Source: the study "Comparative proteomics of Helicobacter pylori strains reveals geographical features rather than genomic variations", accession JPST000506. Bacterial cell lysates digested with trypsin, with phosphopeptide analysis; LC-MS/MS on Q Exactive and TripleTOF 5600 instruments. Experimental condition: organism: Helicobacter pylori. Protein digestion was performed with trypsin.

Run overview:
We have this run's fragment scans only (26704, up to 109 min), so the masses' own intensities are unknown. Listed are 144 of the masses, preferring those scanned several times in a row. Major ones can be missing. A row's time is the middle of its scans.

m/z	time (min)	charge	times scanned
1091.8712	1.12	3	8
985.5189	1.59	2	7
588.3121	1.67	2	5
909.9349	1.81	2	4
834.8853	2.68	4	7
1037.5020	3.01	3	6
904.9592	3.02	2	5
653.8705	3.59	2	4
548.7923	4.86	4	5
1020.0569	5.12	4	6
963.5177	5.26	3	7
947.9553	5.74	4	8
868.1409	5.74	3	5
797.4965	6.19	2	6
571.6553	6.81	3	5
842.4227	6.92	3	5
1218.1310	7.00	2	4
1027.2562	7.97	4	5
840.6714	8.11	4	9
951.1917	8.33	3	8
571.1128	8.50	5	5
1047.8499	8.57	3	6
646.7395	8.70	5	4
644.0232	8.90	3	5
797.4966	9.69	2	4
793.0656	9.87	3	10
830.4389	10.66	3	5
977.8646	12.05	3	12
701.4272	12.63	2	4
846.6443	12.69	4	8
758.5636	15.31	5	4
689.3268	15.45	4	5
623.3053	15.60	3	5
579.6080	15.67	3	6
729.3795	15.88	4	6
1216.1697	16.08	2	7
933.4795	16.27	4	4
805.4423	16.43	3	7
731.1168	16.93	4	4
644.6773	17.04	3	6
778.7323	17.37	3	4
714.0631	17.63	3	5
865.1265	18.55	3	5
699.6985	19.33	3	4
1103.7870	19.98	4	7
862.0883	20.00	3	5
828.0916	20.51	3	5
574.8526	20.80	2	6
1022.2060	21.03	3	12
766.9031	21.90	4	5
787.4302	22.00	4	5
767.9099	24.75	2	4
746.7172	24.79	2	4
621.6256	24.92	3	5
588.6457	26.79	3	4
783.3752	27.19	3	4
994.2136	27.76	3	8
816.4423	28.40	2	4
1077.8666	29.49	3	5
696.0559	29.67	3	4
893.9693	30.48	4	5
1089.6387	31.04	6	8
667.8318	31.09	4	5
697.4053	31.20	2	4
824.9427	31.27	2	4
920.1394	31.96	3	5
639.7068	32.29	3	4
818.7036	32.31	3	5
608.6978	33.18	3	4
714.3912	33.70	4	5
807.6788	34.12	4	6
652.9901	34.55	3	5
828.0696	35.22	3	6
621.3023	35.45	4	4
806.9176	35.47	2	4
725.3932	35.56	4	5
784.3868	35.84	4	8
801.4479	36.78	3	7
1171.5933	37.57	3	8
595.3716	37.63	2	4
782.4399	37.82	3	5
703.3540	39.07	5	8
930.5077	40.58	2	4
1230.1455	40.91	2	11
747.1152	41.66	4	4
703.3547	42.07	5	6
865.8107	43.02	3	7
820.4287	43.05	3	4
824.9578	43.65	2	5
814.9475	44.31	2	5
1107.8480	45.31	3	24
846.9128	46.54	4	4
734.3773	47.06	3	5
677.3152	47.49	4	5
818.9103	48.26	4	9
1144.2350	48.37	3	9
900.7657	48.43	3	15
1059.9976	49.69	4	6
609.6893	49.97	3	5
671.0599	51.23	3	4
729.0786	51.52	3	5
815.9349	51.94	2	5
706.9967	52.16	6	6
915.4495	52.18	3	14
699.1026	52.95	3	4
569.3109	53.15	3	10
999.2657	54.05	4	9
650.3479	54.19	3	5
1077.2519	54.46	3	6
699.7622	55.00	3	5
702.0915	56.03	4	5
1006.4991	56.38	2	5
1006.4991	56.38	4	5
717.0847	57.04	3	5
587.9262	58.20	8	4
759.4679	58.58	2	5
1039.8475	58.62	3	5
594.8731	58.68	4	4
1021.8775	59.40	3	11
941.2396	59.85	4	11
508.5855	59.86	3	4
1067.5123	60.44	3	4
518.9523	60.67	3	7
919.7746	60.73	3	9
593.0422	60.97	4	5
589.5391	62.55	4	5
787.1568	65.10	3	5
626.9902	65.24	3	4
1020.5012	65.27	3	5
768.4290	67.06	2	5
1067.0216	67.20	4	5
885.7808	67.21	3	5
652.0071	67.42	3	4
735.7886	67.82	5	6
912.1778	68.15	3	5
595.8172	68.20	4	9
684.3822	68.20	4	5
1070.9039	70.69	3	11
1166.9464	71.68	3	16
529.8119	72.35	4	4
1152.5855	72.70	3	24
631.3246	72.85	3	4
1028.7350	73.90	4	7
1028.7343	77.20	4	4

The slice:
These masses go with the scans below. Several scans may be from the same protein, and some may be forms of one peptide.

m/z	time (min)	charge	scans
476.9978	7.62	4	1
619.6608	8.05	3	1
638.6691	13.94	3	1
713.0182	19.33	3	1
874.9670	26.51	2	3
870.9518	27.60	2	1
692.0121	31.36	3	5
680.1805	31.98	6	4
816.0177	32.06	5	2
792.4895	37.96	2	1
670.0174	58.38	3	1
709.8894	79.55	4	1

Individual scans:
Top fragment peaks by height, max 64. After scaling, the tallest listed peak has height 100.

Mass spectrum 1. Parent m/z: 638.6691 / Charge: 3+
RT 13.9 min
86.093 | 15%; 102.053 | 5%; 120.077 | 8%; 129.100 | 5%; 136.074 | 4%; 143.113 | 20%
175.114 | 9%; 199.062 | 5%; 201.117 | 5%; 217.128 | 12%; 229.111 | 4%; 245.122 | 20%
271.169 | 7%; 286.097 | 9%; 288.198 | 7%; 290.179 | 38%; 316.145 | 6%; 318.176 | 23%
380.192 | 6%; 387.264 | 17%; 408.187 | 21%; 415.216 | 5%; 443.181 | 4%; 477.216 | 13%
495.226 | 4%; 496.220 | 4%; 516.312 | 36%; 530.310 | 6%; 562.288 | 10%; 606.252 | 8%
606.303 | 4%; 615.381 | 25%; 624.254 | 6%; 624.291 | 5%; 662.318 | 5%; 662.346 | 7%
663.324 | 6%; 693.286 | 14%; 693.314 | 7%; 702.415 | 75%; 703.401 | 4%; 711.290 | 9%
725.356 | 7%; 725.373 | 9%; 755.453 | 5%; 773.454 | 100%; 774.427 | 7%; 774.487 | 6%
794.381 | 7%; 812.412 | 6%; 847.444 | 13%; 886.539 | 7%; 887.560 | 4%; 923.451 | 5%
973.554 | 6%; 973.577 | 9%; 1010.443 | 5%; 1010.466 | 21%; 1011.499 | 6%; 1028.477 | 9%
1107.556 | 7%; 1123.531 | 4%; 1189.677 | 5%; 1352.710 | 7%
Peptide matches:
1. (+57.02)-IFPFYSESLASVEVLR - 0.65
Ions assigned:
y7	773.454
y6	702.415
a2	290.179
y4	516.312
y5	615.381
b2	318.176
internal PFY	408.187
b8-H2O	1010.466
a1	143.113
y3	387.264
b4	562.288
internal PFYSES	711.290
b5	725.373
y1	175.114
y9	973.577
b8	1028.477
y2-NH3	271.169
b6-H2O	794.381
y8	886.539
y2	288.198
y12	1352.710
b6	812.412
y7-H2O	755.453
y11	1189.677
imm(E)	102.053
b7-H2O	923.451
internal SVEV	415.216
b9-H2O	1123.531
internal PFYS	495.226
imm(Y)	136.074

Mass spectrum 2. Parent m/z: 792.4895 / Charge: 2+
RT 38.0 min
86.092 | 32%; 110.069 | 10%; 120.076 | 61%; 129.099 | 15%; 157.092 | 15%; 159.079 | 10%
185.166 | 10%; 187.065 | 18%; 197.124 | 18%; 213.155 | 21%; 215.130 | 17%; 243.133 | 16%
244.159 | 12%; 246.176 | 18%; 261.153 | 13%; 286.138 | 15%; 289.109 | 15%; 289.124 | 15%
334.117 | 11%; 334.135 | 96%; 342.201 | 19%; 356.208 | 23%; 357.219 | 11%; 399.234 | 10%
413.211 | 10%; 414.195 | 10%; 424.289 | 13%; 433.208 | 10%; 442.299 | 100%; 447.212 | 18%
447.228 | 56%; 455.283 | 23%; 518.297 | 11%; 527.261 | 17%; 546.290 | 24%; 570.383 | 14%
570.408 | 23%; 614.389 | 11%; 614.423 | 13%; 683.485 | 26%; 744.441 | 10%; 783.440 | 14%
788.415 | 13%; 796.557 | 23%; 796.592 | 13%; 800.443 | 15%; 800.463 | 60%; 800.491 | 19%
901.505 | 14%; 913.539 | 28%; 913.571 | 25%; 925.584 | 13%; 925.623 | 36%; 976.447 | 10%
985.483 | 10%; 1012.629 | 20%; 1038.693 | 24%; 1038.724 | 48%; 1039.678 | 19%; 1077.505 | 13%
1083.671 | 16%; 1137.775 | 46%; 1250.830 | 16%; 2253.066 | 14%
Peptide matches:
1. DAFLVLEILKPVVK - 0.99
Ions assigned:
y4	442.299
b3	334.135
b4	447.228
y10	1137.775
y8	925.623
y6	683.485
y9	1038.693
b5	546.290
internal LVLE	455.283
y5	570.408
y7	796.557
internal VLE	342.201
b2	187.065
y2	246.176
y11	1250.830
y1-H2O	129.099
b8	901.505
y4-H2O	424.289
b7	788.415
a5	518.297
a2	159.079

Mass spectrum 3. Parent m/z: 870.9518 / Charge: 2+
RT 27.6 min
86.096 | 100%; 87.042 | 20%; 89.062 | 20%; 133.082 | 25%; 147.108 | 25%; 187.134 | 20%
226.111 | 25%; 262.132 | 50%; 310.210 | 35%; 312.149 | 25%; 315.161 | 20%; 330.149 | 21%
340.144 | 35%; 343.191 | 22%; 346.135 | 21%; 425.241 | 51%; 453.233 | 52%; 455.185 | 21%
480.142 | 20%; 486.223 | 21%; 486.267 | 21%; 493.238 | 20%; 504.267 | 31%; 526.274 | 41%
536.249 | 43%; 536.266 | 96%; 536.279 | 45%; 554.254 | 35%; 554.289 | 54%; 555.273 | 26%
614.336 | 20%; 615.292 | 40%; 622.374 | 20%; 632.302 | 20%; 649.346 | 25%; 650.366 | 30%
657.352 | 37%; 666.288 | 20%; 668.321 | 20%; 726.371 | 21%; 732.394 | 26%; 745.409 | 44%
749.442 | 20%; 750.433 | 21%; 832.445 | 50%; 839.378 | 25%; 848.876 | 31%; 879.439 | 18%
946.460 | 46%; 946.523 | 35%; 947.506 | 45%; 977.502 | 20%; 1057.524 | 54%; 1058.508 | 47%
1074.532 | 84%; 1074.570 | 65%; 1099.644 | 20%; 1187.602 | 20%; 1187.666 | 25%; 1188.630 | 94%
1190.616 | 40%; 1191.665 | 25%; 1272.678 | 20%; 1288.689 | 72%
Peptide matches:
1. (-17.03)-QDLLTLQNSLQELDK - 0.99
Ions assigned:
imm(L/I)	86.096
b5-H2O	536.266
y9	1074.532
y11	1288.689
b5	554.289
y9-NH3	1057.524
b4	453.233
a4	425.241
y2	262.132
y7	832.445
y8	946.460
y6	745.409
a5	526.274
y5-NH3	615.292
b3	340.144
y4	504.267
b6-H2O	649.346
y1	147.108
a3	312.149
internal TLQ	343.191
y4-H2O	486.267
y5-H2O	614.336
y5	632.302
internal NSL	315.161
y10	1187.602

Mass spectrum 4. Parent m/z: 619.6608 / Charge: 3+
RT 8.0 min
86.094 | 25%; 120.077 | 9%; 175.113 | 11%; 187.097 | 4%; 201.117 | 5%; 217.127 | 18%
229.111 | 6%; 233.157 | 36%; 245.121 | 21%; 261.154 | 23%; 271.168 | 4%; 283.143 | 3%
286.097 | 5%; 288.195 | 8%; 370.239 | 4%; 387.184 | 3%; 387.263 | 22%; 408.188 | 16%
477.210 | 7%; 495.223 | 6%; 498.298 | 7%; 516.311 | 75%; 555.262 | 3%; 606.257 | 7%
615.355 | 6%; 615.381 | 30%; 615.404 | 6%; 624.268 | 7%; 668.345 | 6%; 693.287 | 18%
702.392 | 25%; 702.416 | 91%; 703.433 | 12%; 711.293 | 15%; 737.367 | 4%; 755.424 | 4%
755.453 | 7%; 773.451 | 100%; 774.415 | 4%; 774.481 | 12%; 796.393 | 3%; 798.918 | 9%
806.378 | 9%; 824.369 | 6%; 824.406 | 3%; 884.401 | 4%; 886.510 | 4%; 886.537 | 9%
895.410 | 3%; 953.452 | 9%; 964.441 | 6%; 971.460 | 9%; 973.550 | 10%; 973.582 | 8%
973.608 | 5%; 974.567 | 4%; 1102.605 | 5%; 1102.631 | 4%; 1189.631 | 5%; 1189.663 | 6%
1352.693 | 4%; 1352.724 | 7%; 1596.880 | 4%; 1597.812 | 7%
Peptide matches:
1. IFPFYSESLASVEVLR - 0.99
Ions assigned:
y7	773.451
y6	702.416
y4	516.311
a2	233.157
y5	615.381
imm(L/I)	86.094
b2	261.154
y3	387.263
internal PFY	408.188
internal PFYSES	711.293
y1	175.113
b8-H2O	953.452
y8	886.537
y14^2+	798.918
b8	971.460
y9	973.582
y2	288.195
y7-H2O	755.453
y4-H2O	498.298
internal PFYSE	624.268
b5	668.345
internal PFYS	495.223
y11	1189.631
y10	1102.605
b7	884.401
b6-H2O	737.367
y12	1352.693
y2-NH3	271.168
y14	1596.880
y3-NH3	370.239
internal ASVE	387.184
internal FPFY	555.262

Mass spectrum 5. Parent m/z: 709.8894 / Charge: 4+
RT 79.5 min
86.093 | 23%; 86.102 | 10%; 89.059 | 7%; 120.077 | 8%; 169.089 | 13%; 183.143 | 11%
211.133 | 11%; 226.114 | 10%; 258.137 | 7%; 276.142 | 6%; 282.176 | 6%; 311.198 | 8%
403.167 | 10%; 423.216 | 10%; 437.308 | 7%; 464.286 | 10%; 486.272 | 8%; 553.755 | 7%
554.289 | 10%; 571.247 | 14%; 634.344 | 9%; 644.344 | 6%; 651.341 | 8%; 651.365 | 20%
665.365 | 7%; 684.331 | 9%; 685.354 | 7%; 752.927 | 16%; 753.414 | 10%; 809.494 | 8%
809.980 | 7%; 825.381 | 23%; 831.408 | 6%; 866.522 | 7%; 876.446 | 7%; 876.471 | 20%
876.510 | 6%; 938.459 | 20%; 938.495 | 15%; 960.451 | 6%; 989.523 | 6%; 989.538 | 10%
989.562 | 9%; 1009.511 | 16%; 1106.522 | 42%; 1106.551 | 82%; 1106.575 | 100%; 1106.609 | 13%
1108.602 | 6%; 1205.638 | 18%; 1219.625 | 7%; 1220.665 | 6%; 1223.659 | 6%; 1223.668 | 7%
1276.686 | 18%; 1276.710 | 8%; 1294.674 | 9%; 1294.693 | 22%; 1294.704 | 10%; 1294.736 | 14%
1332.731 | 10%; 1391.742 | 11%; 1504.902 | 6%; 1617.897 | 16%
Peptide matches:
1. KHSANIPAGIFSAPILLPALC(+57.02)ELFEK - 0.99
Ions assigned:
y9	1106.551
y6	825.381
b13	1294.693
b6	651.365
y7	938.459
b9	876.471
b12-H2O	1205.638
b13-H2O	1276.686
y8	1009.511
b16	1617.897
b15^2+	752.927
internal PALC(+57.02)E	571.247
b14	1391.742
y3	423.216
y11	1332.731
internal LC(+57.02)E	403.167
internal PALC(+57.02)EL	684.331
b6-NH3	634.344
b10	989.562
b10-H2O^2+	486.272
y5	665.365
y10	1219.625
internal PILL	437.308
y2-H2O	258.137
b12	1223.659

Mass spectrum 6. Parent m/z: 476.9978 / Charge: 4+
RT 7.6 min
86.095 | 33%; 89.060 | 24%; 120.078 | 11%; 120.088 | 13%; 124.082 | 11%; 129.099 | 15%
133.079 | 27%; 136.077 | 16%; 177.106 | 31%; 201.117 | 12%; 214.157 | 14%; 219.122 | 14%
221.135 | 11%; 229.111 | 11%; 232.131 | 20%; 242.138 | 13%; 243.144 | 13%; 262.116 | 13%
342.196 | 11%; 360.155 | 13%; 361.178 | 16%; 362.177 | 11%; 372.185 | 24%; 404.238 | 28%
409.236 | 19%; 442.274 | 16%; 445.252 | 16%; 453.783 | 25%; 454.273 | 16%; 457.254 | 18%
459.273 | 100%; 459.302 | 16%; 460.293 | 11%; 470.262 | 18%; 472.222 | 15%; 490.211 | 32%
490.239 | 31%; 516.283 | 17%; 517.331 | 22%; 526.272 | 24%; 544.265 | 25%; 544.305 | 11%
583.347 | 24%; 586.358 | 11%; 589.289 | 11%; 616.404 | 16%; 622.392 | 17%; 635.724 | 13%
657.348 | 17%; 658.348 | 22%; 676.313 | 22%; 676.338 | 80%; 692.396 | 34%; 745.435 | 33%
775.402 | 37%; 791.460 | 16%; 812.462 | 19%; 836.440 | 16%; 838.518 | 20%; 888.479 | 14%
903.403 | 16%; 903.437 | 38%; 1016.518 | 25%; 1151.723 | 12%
Peptide matches:
1. RVNSSLMDLLVSVEEGR isolated at M+1 - 0.99
Ions assigned:
y6	676.338
b8	903.437
y7	775.402
imm(L/I)	86.095
y4	490.239
b3-NH3^2+	177.106
b9	1016.518
b5	544.265
b5-H2O	526.272
b12^2+	658.348
y2	232.131
b4	457.254
b6	657.348
a5	516.283
y3	361.178
y4-H2O	472.222
y8	888.479
internal LMD	360.155
b2-NH3^2+	120.078
internal DLL	342.196
y5	589.289

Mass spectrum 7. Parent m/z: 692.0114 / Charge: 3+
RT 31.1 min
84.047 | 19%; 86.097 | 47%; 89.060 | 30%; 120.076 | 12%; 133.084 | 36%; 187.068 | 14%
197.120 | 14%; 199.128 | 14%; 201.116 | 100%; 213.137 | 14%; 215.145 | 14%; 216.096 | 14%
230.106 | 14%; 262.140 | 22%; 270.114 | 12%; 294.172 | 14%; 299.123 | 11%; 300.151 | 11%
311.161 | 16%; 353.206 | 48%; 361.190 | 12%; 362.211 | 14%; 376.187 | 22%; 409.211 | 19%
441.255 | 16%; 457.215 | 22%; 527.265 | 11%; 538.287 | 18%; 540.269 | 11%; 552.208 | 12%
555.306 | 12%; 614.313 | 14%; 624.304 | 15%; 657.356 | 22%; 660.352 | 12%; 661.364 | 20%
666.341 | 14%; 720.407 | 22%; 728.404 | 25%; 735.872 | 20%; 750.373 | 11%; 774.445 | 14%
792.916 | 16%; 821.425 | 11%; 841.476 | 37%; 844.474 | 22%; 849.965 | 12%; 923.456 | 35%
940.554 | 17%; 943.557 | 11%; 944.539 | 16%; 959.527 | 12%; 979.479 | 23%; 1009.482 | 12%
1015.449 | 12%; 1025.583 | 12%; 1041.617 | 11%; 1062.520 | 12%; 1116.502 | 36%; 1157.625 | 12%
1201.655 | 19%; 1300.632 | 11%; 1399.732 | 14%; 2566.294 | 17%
Peptide matches:
1. DIFDIAVALHNDNNLFDK - 0.99
Ions assigned:
imm(L/I)	86.097
y9	1116.502
y16^2+	923.456
y8	979.479
b3	376.187
y2	262.140
y13^2+	735.872
y3	409.211
y12	1399.732
internal DIA	300.151
y6	750.373
y11	1300.632

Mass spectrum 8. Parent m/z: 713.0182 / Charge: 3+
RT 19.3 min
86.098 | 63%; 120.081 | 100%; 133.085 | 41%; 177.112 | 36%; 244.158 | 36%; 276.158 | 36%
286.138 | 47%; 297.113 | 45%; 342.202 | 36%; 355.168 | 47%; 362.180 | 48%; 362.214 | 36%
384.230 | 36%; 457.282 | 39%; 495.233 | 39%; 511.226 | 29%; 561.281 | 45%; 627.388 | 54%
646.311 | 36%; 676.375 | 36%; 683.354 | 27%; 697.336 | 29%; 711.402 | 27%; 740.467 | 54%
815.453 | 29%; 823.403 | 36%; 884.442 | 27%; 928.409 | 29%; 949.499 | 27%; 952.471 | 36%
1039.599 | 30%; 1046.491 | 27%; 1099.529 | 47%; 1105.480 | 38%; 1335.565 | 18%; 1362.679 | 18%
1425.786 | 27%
Peptide matches:
1. EGGALAFSSFAFEFNSISQK - 0.90
Ions assigned:
imm(F)	120.081
imm(L/I)	86.098
y9	1099.529
b4-H2O	297.113
y4-H2O	457.282
y3	362.214
y6	676.375
b7	646.311
y7	823.403
y8	952.471

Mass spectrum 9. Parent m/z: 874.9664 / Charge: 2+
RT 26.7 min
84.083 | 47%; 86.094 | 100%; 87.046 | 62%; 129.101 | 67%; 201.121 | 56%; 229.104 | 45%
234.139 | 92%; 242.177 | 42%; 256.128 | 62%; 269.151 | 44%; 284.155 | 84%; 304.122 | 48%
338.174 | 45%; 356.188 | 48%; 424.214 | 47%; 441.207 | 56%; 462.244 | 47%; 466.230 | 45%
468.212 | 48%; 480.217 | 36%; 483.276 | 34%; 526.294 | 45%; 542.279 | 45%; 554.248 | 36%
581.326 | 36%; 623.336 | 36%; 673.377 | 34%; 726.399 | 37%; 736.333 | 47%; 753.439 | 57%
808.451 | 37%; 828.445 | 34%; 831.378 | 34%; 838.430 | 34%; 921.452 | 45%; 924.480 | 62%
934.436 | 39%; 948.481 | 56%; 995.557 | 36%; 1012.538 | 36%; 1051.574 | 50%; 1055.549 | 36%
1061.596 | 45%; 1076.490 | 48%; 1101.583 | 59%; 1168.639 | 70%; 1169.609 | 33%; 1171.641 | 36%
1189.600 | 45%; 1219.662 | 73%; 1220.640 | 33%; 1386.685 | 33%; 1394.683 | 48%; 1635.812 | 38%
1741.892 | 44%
Peptide matches: none found

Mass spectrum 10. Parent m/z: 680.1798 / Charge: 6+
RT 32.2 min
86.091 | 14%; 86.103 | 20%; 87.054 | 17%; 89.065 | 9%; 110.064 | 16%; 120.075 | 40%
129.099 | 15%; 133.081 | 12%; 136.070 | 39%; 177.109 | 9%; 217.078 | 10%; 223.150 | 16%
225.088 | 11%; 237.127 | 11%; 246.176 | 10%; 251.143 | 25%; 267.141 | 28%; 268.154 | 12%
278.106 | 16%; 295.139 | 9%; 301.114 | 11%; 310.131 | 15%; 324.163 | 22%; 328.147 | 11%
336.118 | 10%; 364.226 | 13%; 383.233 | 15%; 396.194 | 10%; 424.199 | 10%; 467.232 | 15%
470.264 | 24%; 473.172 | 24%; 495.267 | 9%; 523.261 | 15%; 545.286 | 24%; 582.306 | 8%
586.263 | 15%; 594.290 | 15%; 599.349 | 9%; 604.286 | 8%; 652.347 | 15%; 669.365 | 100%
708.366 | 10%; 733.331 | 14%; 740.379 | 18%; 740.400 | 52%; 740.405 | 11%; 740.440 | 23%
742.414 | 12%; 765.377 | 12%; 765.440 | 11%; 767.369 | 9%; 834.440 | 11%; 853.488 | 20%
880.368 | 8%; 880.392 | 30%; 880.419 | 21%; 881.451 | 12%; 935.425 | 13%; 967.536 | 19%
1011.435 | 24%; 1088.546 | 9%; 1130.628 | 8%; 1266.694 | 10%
Peptide matches:
1. FFLHYGDMTDSSNLIHLIATTKPTEIYNLAAQSHVK - 0.90
Ions assigned:
y6	669.365
b7	880.392
a2	267.141
y4	470.264
b8	1011.435
internal HYGD	473.172
b4	545.286
internal SHV	324.163
y8	853.488
y9	967.536
imm(N)	87.054
y3	383.233
y6-NH3	652.347
y1-H2O	129.099
b6	765.377
y7	740.405
internal PTE	328.147
y2	246.176
internal AQSH	424.199
internal YGD	336.118
b5	708.366
b2	295.139
b19^2+	1088.546
y10	1130.628

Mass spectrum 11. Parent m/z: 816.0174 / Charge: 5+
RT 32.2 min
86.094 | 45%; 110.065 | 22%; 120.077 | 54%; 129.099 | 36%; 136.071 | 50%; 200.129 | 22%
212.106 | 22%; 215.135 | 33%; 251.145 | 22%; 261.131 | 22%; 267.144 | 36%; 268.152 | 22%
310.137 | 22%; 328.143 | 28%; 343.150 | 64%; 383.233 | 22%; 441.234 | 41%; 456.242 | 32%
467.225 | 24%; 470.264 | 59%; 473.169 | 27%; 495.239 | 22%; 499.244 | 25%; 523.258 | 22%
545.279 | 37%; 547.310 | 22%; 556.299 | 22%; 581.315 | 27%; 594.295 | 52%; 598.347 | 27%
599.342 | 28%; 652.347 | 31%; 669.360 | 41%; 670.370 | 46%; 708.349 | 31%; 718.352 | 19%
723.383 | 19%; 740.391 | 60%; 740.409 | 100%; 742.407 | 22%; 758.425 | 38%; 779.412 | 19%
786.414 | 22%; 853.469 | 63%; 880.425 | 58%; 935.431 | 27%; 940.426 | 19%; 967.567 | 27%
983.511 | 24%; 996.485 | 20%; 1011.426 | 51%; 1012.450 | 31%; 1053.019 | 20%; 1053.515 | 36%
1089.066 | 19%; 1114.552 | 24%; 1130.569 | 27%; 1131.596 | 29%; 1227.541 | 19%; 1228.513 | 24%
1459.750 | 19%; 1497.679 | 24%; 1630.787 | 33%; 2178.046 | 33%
The same neutral mass as scan 10, in a different charge state and at about the same time. Shared peaks include scan 10's b4, b8, y3, y4, y6, y7 and y8.
Peptide matches:
1. FFLHYGDMTDSSNLIHLIATTKPTEIYNLAAQSHVK - 0.90
Ions assigned:
y7	740.409
y8	853.469
y4	470.264
b7	880.425
a1	120.077
b8	1011.426
imm(L/I)	86.094
internal PTEI	441.234
y6	669.360
b4	545.279
a2	267.144
b18^2+ isotope	1053.515
y1-H2O	129.099
internal KPTE	456.242
y6-NH3	652.347
b5	708.349
y9	967.567
y10	1130.569
y5-NH3	581.315
y5	598.347
y3	383.233
b17^2+	996.485
b18^2+	1053.019
y7-NH3	723.383
b10	1227.541

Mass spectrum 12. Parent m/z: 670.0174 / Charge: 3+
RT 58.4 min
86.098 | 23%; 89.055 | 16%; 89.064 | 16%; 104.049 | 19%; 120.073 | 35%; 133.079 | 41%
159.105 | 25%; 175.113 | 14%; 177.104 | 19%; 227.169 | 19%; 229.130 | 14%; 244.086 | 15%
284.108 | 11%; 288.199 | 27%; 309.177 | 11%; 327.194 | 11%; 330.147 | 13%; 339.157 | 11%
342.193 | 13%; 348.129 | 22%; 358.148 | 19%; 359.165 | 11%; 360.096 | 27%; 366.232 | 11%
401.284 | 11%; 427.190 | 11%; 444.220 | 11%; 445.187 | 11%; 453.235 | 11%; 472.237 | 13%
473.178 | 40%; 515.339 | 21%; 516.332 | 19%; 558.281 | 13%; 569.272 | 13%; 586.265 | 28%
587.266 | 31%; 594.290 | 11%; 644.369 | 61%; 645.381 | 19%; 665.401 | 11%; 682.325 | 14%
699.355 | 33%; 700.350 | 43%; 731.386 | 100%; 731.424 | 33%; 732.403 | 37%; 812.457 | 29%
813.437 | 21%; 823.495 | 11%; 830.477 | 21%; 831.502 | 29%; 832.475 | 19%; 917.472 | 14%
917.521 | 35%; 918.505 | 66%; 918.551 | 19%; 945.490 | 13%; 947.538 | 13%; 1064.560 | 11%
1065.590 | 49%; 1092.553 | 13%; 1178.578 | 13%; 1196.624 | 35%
Peptide matches:
1. ILDEDLIMFSVSENLIR isolated at M+1 - 0.20
2. ILDEDLIMFSVSEN(+0.98)LIR - 0.20
A deamidated peptide is hard to tell from a heavier isotope of the unmodified one.
Ions assigned for the first candidate:
y6	731.386
y5	644.369
b6 isotope	700.350
internal LDED	473.178
y8	917.521
b6	699.355
b5 isotope	587.266
b7	812.457
b5	586.265
internal DED	360.096
y2	288.199
imm(L/I)	86.098
y4	515.339
y7-NH3	813.437
y7	830.477
imm(M)	104.049
b2	227.169
y5 isotope	645.381
y1	175.113
b3	342.193
y10-NH3	1178.578
y9	1064.560
y3	401.284
b4-H2O	453.235
y15^3+	594.290

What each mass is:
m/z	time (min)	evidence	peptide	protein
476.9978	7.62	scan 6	RVNSSLMDLLVSVEEGR isolated at M+1	bamA
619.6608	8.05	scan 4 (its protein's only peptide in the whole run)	IFPFYSESLASVEVLR	rplS (rests on one peptide)
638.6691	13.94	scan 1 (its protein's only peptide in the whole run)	(+57.02)-IFPFYSESLASVEVLR (uncertain)	rplS, if the peptide is right (rests on one peptide)
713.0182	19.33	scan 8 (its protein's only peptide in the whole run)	EGGALAFSSFAFEFNSISQK	L-lactate permease (A0AAE7TS46) (rests on one peptide)
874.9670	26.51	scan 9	no label	-
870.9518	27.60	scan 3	(-17.03)-QDLLTLQNSLQELDK	Nucleotidyl transferase AbiEii/AbiGii toxin family protein (A0AB73QIJ4)
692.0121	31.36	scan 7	DIFDIAVALHNDNNLFDK	Nucleotidyl transferase AbiEii/AbiGii toxin family protein (A0AB73QIJ4)
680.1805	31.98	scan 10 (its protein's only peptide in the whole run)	FFLHYGDMTDSSNLIHLIATTKPTEIYNLAAQSHVK	gmd (rests on one peptide)
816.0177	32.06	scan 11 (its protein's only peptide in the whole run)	FFLHYGDMTDSSNLIHLIATTKPTEIYNLAAQSHVK	gmd (rests on one peptide)
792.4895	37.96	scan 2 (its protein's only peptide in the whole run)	DAFLVLEILKPVVK	Bifunctional folylpolyglutamate synthase/dihydrofolate synthase (A0A438PY77) (rests on one peptide)
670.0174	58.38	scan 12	ILDEDLIMFSVSENLIR isolated at M+1 (only a guess)	Competence protein (A0A024C9F8), if the peptide is right
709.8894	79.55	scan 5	KHSANIPAGIFSAPILLPALC(+57.02)ELFEK	pyrC

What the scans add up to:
- Scans 3 and 7: 2 peptides of Nucleotidyl transferase AbiEii/AbiGii toxin family protein (BB451_07835, A0AB73QIJ4). These scans cover residues 163-180 and 190-204 of its 267 residues.